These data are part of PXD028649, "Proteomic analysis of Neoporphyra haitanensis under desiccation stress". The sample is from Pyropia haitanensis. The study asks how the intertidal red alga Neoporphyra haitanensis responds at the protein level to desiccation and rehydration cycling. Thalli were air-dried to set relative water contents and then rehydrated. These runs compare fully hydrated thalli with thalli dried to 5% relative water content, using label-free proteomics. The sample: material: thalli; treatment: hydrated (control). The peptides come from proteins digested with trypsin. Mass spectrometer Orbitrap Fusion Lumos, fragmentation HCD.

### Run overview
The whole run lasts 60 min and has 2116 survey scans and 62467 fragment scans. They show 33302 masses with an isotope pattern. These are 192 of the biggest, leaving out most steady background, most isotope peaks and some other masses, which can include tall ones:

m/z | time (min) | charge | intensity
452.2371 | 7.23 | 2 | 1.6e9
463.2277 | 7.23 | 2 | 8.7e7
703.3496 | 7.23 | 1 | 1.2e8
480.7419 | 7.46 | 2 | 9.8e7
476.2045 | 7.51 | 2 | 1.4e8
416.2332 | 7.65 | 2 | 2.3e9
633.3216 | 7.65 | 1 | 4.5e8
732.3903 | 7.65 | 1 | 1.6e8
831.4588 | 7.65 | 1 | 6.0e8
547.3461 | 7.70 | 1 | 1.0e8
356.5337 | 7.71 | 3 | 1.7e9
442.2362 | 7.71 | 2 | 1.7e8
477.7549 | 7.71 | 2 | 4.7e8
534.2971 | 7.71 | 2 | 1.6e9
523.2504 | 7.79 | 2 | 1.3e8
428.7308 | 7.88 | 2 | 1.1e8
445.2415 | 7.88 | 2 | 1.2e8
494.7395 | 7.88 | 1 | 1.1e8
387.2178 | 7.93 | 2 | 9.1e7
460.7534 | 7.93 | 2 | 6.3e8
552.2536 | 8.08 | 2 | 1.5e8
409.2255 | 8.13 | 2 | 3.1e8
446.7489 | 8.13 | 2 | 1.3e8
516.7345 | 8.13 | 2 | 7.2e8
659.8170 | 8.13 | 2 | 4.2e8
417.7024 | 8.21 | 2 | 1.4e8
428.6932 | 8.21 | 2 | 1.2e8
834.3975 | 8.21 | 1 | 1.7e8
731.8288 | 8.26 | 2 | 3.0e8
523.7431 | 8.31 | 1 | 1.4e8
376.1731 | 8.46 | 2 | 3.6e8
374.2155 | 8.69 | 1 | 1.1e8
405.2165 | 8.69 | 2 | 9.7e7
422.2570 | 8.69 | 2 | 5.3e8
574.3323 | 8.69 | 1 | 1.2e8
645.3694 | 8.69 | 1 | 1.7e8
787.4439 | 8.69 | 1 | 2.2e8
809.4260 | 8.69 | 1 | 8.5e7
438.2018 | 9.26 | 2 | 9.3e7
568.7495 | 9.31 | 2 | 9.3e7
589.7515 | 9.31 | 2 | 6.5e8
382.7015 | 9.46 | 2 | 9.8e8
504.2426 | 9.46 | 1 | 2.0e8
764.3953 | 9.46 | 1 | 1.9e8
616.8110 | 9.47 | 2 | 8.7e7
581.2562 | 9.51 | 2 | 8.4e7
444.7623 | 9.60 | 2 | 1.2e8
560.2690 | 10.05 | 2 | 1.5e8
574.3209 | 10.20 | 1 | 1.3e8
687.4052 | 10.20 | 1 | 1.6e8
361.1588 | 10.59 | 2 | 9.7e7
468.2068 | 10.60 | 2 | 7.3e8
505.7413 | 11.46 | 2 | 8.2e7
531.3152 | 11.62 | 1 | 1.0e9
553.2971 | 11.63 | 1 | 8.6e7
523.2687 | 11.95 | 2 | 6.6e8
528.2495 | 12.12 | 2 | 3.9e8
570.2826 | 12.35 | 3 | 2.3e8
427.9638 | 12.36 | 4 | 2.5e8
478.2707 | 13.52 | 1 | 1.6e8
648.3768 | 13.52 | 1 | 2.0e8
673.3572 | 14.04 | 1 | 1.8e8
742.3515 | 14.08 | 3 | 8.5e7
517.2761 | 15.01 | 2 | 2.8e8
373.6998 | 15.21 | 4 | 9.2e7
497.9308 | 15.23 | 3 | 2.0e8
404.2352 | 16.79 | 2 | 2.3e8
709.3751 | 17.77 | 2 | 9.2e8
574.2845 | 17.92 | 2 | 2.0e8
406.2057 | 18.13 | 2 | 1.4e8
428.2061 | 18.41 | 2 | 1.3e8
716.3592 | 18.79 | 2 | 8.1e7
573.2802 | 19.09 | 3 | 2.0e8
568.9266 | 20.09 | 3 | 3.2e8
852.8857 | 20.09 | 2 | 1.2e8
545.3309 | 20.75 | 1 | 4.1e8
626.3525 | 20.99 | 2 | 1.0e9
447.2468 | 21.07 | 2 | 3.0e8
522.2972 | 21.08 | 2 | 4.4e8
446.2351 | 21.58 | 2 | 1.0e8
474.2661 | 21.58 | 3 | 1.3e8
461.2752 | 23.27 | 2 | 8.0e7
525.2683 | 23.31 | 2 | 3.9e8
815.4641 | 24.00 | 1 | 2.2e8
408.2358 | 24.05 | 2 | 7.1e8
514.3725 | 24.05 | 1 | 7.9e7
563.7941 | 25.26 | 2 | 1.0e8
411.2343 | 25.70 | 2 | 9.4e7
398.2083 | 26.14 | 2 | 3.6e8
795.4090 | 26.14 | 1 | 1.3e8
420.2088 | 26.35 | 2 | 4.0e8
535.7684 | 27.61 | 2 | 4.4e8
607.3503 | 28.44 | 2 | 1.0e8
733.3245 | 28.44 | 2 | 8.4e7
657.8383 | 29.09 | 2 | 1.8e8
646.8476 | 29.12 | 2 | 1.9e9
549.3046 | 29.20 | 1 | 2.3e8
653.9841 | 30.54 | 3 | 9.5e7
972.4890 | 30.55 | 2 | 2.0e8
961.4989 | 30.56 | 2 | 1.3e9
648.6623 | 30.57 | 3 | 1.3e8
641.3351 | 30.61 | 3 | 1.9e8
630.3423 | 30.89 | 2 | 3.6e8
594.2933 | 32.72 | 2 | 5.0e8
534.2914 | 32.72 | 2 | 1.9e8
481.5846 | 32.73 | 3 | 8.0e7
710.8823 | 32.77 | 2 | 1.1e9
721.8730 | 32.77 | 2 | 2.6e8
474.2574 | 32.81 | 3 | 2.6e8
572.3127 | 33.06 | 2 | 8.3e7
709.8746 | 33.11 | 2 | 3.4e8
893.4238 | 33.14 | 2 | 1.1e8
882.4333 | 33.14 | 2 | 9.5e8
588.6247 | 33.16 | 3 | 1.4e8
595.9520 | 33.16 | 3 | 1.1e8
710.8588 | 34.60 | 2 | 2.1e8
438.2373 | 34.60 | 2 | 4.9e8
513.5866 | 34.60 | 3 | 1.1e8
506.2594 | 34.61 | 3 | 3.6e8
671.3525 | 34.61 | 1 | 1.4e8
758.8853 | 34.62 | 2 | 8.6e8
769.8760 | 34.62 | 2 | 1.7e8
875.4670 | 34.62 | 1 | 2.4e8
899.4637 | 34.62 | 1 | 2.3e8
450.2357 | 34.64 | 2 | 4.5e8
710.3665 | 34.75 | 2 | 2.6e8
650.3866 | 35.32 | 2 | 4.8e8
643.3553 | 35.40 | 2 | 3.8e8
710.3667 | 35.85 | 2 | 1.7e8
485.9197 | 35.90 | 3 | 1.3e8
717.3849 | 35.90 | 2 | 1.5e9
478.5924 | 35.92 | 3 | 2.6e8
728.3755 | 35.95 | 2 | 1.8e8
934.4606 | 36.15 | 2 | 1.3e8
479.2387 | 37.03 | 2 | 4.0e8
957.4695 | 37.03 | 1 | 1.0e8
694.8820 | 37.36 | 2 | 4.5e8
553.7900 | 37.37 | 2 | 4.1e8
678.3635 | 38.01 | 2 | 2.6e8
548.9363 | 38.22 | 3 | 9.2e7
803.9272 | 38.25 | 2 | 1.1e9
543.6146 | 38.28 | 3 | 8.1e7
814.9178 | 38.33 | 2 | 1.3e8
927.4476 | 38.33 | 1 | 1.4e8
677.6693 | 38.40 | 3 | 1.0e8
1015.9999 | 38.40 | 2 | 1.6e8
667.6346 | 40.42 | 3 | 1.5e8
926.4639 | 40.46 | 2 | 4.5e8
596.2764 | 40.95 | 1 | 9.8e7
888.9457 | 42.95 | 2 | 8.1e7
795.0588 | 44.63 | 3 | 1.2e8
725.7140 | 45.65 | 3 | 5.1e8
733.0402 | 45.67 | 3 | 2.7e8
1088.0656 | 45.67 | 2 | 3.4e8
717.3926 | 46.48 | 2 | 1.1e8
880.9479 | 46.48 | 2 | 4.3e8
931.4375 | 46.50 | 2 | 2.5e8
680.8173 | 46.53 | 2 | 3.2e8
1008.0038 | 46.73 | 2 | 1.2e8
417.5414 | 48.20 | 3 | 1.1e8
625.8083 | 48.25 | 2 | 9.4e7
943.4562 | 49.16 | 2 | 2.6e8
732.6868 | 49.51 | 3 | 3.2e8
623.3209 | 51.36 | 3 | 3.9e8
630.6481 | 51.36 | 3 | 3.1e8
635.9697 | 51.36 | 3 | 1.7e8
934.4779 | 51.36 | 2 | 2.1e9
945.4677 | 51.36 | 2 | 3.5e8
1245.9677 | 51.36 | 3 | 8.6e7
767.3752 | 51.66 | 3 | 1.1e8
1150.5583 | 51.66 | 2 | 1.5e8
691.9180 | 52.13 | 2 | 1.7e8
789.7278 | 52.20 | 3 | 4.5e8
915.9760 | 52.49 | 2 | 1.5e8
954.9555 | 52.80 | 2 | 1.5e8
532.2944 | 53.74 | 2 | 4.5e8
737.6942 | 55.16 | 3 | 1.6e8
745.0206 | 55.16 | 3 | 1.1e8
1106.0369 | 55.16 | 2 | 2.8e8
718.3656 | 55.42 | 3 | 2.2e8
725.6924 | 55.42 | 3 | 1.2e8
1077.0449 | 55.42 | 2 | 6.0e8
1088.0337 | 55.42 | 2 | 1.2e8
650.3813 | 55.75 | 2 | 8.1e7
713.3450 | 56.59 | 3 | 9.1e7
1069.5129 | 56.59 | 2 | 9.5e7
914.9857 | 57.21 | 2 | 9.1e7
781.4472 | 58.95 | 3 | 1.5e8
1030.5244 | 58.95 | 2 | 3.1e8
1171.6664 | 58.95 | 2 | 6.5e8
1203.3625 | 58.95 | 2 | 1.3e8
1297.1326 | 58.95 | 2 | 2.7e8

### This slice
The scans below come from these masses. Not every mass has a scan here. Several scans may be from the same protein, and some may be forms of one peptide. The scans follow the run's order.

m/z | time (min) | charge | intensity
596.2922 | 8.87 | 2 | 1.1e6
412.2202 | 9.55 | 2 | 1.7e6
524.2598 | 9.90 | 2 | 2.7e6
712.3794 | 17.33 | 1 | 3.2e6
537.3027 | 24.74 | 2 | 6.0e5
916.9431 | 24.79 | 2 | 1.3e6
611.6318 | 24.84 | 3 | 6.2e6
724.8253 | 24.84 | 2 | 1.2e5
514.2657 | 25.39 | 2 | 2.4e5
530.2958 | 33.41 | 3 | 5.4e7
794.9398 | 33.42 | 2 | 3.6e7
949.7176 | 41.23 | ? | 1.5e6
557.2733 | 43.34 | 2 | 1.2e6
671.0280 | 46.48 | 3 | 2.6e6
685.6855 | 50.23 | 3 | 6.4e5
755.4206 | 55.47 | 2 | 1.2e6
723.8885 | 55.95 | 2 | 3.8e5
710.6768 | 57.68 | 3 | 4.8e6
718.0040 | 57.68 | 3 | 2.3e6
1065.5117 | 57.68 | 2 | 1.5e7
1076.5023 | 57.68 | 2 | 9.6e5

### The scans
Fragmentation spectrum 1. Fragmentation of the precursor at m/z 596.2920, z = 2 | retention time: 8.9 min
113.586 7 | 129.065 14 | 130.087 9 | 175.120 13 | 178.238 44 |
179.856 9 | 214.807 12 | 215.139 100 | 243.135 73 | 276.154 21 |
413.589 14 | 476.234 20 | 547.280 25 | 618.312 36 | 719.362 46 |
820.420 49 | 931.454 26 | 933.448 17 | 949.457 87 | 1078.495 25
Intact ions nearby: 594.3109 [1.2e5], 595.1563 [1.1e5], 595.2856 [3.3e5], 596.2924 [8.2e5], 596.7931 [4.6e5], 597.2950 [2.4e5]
Candidates, best first:
#1 LEETTAAAEEK: confident
What each peak is: y1-17 (130.087), a2 (215.139), b2 (243.135), y2 (276.154), y4 (476.234), y5 (547.280), y6 (618.312), y7 (719.362), y8 (820.420), y9-18 (931.454), y9 (949.457), y10 (1078.495)

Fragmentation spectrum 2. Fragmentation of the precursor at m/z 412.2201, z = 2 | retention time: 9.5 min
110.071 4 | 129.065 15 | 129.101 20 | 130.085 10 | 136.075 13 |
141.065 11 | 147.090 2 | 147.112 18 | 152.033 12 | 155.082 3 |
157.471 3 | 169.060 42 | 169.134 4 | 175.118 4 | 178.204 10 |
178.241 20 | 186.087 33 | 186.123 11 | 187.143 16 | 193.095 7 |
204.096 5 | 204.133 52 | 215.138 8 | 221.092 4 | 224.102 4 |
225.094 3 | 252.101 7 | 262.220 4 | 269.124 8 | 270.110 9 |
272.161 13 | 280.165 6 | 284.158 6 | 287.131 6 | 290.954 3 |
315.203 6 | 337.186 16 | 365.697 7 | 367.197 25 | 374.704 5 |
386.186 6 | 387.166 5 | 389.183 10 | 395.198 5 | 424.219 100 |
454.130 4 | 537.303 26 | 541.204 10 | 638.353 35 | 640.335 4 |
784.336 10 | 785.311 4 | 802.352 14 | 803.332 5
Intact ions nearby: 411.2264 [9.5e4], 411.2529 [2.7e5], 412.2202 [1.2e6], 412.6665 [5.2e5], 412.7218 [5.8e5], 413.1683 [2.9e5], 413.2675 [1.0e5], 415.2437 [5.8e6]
Candidates, best first:
#1 GQTLGYGK: confident
What each peak is: y1-18 (129.101), y1-17 (130.085), imm Y (136.075), y1 (147.112), b2-17 (169.060), b2 (186.087), y2-18 (186.123), int. TL-28 (187.143), int. GY-28 (193.095), y2 (204.133), int. TL (215.138), int. GY (221.092), b3-18 (269.124), b3-17 (270.110), int. TLG (272.161), b3 (287.131), y3 (367.197), y7-18^2 (374.704), y4 (424.219), y5 (537.303), y6 (638.353)

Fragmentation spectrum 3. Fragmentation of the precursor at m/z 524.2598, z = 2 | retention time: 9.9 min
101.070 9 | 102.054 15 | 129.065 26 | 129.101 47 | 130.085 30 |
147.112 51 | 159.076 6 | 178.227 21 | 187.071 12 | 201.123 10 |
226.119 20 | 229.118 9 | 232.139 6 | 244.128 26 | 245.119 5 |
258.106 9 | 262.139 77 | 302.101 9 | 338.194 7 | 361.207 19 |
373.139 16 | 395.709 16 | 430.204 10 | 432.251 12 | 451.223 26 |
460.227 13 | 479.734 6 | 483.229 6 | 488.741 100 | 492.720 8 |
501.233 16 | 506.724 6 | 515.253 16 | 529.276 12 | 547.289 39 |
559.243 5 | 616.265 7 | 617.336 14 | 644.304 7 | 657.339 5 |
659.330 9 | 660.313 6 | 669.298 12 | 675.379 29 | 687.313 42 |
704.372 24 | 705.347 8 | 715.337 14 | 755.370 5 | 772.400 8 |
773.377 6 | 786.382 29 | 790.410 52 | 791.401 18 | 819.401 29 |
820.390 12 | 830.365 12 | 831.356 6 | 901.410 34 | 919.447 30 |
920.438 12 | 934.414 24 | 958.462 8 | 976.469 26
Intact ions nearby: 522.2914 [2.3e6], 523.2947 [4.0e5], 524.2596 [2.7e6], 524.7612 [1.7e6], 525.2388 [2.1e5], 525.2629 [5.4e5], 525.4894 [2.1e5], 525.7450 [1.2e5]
Candidates, best first:
#1 AGEDKWVDK: confident
What each peak is: a2 (101.070), imm E (102.054), b2 (129.065), y1-18 (129.101), y1-17 (130.085), y1 (147.112), int. GE-28 (159.076), int. GE (187.071), y2-18 (244.128), b3 (258.106), y2 (262.139), y5^2 (338.194), y3 (361.207), b4 (373.139), y6^2 (395.709), int. DKW (430.204), y7-18^2 (451.223), y7^2 (460.227), y8-18^2 (479.734), b5-18 (483.229), y8^2 (488.741), b5 (501.233), precursor-18^2 (515.253), y4-18 (529.276), y4 (547.289), b6-18 (669.298), y5 (675.379), b6 (687.313), y6-18 (772.400), y6-17 (773.377), b7 (786.382), y6 (790.410), b8 (901.410), y7 (919.447), y8-18 (958.462), y8 (976.469)

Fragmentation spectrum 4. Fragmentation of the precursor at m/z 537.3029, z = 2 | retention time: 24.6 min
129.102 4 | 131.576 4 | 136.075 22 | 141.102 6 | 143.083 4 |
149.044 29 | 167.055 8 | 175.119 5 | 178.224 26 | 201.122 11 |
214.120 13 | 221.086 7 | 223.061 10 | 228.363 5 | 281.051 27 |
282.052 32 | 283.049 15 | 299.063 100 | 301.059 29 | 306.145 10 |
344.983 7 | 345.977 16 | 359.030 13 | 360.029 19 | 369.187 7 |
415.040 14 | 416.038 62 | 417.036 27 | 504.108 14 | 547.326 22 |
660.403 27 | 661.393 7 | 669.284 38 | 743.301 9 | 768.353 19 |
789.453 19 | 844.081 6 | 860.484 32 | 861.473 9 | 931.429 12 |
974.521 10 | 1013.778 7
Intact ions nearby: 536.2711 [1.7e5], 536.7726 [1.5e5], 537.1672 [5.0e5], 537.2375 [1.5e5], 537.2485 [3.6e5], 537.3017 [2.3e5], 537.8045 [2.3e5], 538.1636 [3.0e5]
Candidates, best first:
#1 VNAELTASLR: confident
What each peak is: y1 (175.119), b2 (214.120), y5 (547.326), y6 (660.403), y7 (789.453), y8 (860.484), y9 (974.521)

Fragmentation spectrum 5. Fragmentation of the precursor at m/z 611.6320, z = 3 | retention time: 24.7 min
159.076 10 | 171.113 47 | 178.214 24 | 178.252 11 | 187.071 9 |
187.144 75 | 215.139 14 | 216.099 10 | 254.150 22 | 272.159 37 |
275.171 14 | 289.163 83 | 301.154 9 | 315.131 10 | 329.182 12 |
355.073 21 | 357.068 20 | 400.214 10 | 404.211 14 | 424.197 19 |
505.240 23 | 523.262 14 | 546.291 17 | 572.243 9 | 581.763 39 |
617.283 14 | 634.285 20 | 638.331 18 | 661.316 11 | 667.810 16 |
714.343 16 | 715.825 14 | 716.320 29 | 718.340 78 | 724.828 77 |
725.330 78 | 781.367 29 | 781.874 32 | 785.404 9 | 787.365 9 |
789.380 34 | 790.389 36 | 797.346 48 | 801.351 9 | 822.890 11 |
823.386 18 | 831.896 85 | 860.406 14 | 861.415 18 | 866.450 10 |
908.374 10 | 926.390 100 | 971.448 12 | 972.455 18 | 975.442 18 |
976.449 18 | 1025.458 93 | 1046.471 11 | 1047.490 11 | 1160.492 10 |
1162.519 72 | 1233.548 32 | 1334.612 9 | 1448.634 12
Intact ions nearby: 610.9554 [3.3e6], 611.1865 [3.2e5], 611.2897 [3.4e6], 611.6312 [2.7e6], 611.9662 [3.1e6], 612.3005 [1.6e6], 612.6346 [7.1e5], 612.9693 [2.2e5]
Candidates, best first:
#1 GITINTAHVEYETDNR: confident
What each peak is: b2 (171.113), int. IT-28 (187.144), int. IT (215.139), int. NT (216.099), b3-18 (254.150), b3 (272.159), y2 (289.163), int. TIN (329.182), int. NTAH (424.197), y4 (505.240), y9^2 (581.763), y10^2 (617.283), y5 (634.285), y11^2 (667.810), y12-18^2 (715.825), y12-17^2 (716.320), y12^2 (724.828), y12^2 13C (725.330), y13^2 (781.367), y13^2 13C (781.874), y6 (797.346), y14-18^2 (822.890), y14-17^2 (823.386), y14^2 (831.896), y7-18 (908.374), y7 (926.390), y8 (1025.458), y9 (1162.519), y10 (1233.548), y11 (1334.612), y12 (1448.634)

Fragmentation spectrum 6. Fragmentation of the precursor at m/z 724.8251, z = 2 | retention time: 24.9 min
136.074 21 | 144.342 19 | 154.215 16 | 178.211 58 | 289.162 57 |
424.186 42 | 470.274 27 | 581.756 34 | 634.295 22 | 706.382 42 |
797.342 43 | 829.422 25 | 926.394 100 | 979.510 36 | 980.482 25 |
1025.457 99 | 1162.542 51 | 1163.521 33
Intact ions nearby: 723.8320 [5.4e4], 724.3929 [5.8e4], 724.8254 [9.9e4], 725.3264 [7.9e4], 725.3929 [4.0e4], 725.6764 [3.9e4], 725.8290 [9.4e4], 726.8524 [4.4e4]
Against scan 5, the neutral mass is about 384.24 Da lighter. The two peak together, so the shorter may have broken off the longer in the ion source. The peaks in common include that scan's y2, y6, y7, y8 and y9^2.
Candidates, best first:
#1 NTAHVEYETDNR: probable
What each peak is: imm Y (136.074), y2 (289.162), b4 (424.186), y9^2 (581.756), b6-18 (634.295), y6 (797.342), y7 (926.394), y8 (1025.457)

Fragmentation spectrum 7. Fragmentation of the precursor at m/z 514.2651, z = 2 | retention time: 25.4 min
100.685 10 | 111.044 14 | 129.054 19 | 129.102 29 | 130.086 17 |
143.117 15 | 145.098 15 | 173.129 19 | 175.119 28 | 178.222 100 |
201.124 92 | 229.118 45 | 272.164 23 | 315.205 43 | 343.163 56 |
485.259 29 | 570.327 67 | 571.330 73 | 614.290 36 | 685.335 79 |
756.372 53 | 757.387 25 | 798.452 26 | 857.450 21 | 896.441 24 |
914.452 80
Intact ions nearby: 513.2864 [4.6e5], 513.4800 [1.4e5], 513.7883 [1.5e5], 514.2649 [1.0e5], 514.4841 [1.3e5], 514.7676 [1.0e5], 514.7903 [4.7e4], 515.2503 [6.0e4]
Candidates, best first:
#1 LGTAAEFYR: confident
What each peak is: a2 (143.117), y1 (175.119), b3 (272.164), y5^2 (343.163), y3 (485.259), y4 (614.290), y5 (685.335), y6 (756.372), y8-18 (896.441), y8 (914.452)

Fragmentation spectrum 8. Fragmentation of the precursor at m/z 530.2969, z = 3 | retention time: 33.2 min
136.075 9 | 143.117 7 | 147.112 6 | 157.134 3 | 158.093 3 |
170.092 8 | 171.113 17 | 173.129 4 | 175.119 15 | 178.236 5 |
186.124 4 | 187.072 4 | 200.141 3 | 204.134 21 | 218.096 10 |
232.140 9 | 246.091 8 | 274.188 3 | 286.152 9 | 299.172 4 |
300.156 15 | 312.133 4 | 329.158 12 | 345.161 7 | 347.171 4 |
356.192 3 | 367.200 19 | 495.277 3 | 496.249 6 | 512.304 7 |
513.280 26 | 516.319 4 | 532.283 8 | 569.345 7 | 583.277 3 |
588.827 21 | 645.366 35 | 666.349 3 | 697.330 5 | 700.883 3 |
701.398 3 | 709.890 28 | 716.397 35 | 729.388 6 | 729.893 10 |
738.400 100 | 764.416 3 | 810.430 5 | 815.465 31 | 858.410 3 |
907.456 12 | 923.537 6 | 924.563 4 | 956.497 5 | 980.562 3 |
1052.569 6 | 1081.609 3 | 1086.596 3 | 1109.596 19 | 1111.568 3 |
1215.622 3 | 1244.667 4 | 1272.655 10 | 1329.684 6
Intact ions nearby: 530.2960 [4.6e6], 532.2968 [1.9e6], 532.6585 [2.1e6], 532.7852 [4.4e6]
Candidates, best first:
#1 LGEILRPLNSEYGK: confident
What each peak is: imm Y (136.075), a2 (143.117), y1 (147.112), b2 (171.113), y2-18 (186.124), int. GE (187.072), y2 (204.134), b3 (300.156), y3 (367.200), y4 (496.249), y9^2 (532.283), y5 (583.277), y10^2 (588.827), y11^2 (645.366), y6 (697.330), y12-18^2 (700.883), y12^2 (709.890), y13-18^2 (729.388), y13-17^2 (729.893), y13^2 (738.400), y8 (907.456)

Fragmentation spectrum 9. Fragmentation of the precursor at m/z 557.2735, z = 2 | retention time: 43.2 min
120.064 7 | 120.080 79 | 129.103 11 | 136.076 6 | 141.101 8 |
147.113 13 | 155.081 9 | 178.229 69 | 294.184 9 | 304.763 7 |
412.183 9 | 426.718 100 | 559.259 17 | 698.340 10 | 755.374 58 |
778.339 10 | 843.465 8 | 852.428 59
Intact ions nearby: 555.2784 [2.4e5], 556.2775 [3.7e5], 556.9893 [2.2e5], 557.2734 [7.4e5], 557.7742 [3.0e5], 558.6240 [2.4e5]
Candidates, best first:
#1 GGFPGGEAFFK: confident
What each peak is: imm F (120.080), y1-18 (129.103), y1 (147.113), int. PG (155.081), y2 (294.184), int. PGGEA (412.183), y8^2 (426.718), y7 (755.374), y8 (852.428)

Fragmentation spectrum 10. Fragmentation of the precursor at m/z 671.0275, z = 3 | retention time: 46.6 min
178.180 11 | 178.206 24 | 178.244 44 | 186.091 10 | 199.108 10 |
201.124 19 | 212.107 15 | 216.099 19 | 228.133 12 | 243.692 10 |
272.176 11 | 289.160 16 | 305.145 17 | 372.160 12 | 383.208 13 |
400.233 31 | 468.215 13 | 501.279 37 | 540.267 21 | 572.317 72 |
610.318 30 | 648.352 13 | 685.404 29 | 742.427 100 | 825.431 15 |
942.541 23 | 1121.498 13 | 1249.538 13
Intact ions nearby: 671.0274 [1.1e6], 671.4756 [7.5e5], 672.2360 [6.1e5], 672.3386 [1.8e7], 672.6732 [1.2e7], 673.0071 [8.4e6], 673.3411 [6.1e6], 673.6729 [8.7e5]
Candidates, best first: unassigned

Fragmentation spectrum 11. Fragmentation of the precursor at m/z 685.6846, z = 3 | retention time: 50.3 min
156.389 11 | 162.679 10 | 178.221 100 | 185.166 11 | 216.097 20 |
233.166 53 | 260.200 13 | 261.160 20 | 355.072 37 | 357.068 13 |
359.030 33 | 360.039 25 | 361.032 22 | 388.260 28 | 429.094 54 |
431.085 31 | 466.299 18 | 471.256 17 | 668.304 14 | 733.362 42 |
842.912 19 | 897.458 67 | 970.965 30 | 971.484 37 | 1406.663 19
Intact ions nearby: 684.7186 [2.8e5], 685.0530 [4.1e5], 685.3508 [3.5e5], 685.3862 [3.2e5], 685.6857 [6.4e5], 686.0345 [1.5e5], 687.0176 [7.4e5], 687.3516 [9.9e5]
Candidates, best first:
#1 IFTNLYGDRDWGLDGALK as its M+1 isotope: probable
What each peak is: a2 (233.166), y2 (260.200), b2 (261.160), y4 (388.260), y13^2 (733.362), y16^2 (897.458), y17^2 (970.965)

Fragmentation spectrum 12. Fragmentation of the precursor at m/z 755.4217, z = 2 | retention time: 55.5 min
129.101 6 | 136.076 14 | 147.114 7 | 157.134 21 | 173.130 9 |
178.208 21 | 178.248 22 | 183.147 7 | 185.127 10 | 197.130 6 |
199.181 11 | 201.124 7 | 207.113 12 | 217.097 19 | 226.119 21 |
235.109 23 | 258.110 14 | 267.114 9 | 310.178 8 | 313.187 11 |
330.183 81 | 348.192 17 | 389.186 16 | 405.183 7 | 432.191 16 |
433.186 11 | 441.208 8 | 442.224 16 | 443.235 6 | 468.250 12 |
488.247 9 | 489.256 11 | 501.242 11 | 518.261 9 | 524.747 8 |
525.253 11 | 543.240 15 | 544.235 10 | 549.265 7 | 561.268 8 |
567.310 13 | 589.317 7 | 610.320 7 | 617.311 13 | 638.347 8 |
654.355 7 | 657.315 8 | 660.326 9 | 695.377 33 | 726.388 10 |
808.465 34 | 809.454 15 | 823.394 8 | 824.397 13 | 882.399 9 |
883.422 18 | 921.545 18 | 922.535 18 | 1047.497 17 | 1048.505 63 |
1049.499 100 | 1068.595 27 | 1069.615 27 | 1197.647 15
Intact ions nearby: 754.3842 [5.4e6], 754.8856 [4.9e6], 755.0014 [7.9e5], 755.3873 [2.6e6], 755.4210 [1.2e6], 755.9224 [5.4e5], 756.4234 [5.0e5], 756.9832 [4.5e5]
Candidates, best first:
#1 AIQEFIIGAVSAYK: confident
What each peak is: y1-18 (129.101), imm Y (136.076), y1 (147.114), a2 (157.134), b2 (185.127), y2 (310.178), b3 (313.187), y7^2 (348.192), b4 (442.224), y4 (468.250), int. IQEF (518.261), y5 (567.310), y6 (638.347), y12-18^2 (654.355), y7 (695.377), y8 (808.465), y9 (921.545), y10 (1068.595), y11 (1197.647)

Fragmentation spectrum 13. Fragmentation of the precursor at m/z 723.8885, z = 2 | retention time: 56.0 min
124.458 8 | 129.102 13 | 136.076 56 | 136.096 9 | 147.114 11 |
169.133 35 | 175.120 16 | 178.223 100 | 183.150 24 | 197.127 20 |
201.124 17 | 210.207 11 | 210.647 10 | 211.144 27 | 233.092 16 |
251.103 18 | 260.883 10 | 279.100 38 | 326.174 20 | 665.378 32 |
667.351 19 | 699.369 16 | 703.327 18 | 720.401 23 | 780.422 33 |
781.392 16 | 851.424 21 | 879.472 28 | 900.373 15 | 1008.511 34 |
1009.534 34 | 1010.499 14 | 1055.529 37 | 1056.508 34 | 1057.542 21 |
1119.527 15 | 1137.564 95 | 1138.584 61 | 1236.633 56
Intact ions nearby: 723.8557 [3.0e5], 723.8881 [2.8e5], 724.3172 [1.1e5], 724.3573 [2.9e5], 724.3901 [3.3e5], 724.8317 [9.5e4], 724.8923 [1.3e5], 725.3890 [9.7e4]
Candidates, best first:
#1 LPVEEVDFLVMR: confident
What each peak is: y1 (175.120), a2 (183.150), b2 (211.144), int. PVE (326.174), y5 (665.378), y11^2 (667.351), y6 (780.422), y7 (879.472), y8 (1008.511), y9 (1137.564), y10 (1236.633)

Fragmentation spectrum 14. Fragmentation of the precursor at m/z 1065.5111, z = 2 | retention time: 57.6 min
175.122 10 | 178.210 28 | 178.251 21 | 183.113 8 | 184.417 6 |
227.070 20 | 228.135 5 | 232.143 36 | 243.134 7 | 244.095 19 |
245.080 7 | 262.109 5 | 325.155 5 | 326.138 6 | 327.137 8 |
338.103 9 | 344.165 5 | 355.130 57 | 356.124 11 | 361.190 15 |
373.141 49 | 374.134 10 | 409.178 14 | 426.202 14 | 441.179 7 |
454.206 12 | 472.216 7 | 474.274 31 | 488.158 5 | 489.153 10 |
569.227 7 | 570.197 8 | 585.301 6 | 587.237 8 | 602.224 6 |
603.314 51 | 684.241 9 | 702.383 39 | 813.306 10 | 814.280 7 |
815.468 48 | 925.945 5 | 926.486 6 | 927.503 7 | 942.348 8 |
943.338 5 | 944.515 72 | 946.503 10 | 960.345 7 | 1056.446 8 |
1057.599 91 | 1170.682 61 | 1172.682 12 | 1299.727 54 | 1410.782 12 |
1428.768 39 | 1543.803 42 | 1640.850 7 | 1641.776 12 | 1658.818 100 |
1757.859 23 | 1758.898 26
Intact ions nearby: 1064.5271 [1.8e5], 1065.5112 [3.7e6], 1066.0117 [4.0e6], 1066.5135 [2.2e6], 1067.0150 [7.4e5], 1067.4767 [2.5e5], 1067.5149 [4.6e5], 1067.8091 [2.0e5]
Candidates, best first:
#1 EDQVDDEELLELVELEGR: confident
What each peak is: y1 (175.122), b2-18 (227.070), int. QV (228.135), y2 (232.143), int. EL (243.134), int. DQ (244.095), b2 (245.080), y3-17 (344.165), b3-18 (355.130), y3 (361.190), b3 (373.141), b4 (472.216), y4 (474.274), int. DDEE (489.153), b5-18 (569.227), y5-18 (585.301), b5 (587.237), y5 (603.314), y6 (702.383), b7-18 (813.306), b7-17 (814.280), y7 (815.468), b8-18 (942.348), b8-17 (943.338), y8 (944.515), b8 (960.345), y9 (1057.599), y10 (1170.682), y11 (1299.727), y12 (1428.768), y13 (1543.803), y14-17 (1641.776), y14 (1658.818)

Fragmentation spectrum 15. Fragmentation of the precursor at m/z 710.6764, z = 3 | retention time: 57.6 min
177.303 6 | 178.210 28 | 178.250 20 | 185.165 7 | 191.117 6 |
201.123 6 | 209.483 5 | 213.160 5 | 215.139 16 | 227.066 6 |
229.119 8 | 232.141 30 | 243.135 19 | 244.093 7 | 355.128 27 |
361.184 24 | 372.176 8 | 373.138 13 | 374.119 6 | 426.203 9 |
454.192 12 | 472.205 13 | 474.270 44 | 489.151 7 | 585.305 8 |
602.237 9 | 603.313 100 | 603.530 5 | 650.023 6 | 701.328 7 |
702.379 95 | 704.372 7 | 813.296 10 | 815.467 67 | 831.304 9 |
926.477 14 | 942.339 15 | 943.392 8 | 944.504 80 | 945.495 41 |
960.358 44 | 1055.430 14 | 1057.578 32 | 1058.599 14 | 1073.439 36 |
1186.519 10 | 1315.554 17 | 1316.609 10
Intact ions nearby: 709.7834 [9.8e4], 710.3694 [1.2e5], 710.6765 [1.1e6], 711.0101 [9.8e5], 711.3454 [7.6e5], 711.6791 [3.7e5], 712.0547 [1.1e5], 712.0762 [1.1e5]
Same neutral mass as scan 14, at another charge and at about the same time. Recurring here: that scan's y2, y3, y4, y5, y6, y7, y8 and y9.
Candidates, best first:
#1 EDQVDDEELLELVELEGR: confident
What each peak is: int. LV-28 (185.165), int. VE-28 (201.123), int. LV (213.160), int. EL-28 (215.139), b2-18 (227.066), int. VE (229.119), y2 (232.141), int. EL (243.135), int. DQ (244.093), b3-18 (355.128), y3 (361.184), int. EEL (372.176), b3 (373.138), int. DEE (374.119), b4-18 (454.192), b4 (472.205), y4 (474.270), int. DDEE (489.151), y5-18 (585.305), y5 (603.313), y6 (702.379), b7-18 (813.296), y7 (815.467), b7 (831.304), b8-18 (942.339), y8 (944.504), b8 (960.358), b9-18 (1055.430), y9 (1057.578), b9 (1073.439), b10 (1186.519), b11 (1315.554)

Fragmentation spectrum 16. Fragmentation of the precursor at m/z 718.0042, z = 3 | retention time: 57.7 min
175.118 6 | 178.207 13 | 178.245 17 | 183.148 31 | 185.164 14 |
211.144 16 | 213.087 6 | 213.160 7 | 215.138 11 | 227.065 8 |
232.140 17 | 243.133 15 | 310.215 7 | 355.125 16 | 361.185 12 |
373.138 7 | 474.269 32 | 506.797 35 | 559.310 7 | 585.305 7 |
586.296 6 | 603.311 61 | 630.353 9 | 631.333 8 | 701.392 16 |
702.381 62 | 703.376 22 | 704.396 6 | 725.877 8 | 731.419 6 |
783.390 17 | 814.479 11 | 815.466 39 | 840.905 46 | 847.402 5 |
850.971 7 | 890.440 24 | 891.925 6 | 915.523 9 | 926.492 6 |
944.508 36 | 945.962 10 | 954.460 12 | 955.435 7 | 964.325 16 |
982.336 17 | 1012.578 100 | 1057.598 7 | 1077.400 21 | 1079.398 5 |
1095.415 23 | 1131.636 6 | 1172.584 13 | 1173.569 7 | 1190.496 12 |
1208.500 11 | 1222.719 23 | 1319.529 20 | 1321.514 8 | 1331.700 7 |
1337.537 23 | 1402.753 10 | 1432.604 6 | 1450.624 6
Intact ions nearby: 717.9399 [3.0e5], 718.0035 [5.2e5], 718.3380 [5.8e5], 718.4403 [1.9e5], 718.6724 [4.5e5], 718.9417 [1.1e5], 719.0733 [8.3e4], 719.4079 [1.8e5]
Relative to scan 14, the neutral mass is about 21.98 Da heavier. The peaks in common include scan 14's y2, y3, y4, y5, y6, y7, y8 and y9. Shifted by that mass: scan 14's b8 to 982.336.
Candidates, best first:
#1 EDQVDDEELLELVELEGR plus a sodium ion in place of a proton (+21.982 Da), site not determined: probable
What each peak is: y1 (175.118), int. LV-28 (185.164), int. LV (213.160), int. LE-28 (215.138), b2-18 (227.065), y2 (232.140), int. LE (243.133), b3-18 (355.125), y3 (361.185), b3 (373.138), y4 (474.269), y5-18 (585.305), y5 (603.311), y6 (702.381), y12^2 (725.877), y13^2 (783.390), y7 (815.466), y14^2 (840.905), y15^2 (890.440), y8-18 (926.492), y8 (944.508), y16-17^2 (945.962), y16^2 (954.460), b8-18 (964.325), b8 (982.336), y9 (1057.598), b9-18 (1077.400), b9 (1095.415), b10-18 (1190.496), b10 (1208.500), b11-18 (1319.529), b11 (1337.537), b12-18 (1432.604), b12 (1450.624)

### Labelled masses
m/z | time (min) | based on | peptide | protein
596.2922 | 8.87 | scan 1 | LEETTAAAEEK | Uncharacterized protein (A0ACC3CFN3)
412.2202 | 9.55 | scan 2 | GQTLGYGK | Uncharacterized protein (A0ACC3C0K0)
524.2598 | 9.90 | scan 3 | AGEDKWVDK | a variant or close relative of tufA
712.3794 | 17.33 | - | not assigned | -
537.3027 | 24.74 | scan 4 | VNAELTASLR | Uncharacterized protein (A0ACC3CFN3)
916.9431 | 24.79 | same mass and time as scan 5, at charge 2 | GITINTAHVEYETDNR | tufA
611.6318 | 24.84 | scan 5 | GITINTAHVEYETDNR | tufA
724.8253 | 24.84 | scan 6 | NTAHVEYETDNR | tufA
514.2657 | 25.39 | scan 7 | LGTAAEFYR | Uncharacterized protein (A0ACC3CCR1)
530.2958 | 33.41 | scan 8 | LGEILRPLNSEYGK | psbH
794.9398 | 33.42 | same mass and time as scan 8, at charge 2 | LGEILRPLNSEYGK | psbH
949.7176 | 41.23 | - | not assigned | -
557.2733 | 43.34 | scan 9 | GGFPGGEAFFK | Uncharacterized protein (A0ACC3C0K0)
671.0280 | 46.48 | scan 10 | not assigned | -
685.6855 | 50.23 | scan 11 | IFTNLYGDRDWGLDGALK as its M+1 isotope | Uncharacterized protein (A0ACC3CJ77)
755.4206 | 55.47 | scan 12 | AIQEFIIGAVSAYK | Uncharacterized protein (A0ACC3C7U1)
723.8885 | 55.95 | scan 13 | LPVEEVDFLVMR | Uncharacterized protein (A0ACC3CCR1)
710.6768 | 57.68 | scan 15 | EDQVDDEELLELVELEGR | tufA
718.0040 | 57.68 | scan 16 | EDQVDDEELLELVELEGR with a sodium ion in place of a proton (+21.982 Da); the site is not settled | tufA
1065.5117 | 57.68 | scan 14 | EDQVDDEELLELVELEGR | tufA
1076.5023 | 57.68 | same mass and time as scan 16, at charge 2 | EDQVDDEELLELVELEGR plus a sodium ion in place of a proton (+21.982 Da), site not determined | tufA

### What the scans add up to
- Scans 1 and 4: 2 peptides of Uncharacterized protein (I4F81_011484, A0ACC3CFN3, Pyropia yezoensis). These scans cover residues 129-138 and 182-192 of its 846 residues.
- Scans 2 and 9: 2 peptides of Uncharacterized protein (I4F81_006039, A0ACC3C0K0, Pyropia yezoensis). These scans cover residues 49-56 and 59-69 of its 359 residues.
- Scans 3, 5, 6, 14, 15 and 16: 4 peptides of Elongation factor Tu, chloroplastic (tufA, Q1XDK1, Pyropia yezoensis) or of its close relatives.
- Scans 7 and 13: 2 peptides of Uncharacterized protein (I4F81_010459, A0ACC3CCR1, Pyropia yezoensis). These scans cover residues 178-186 and 319-330 of its 393 residues.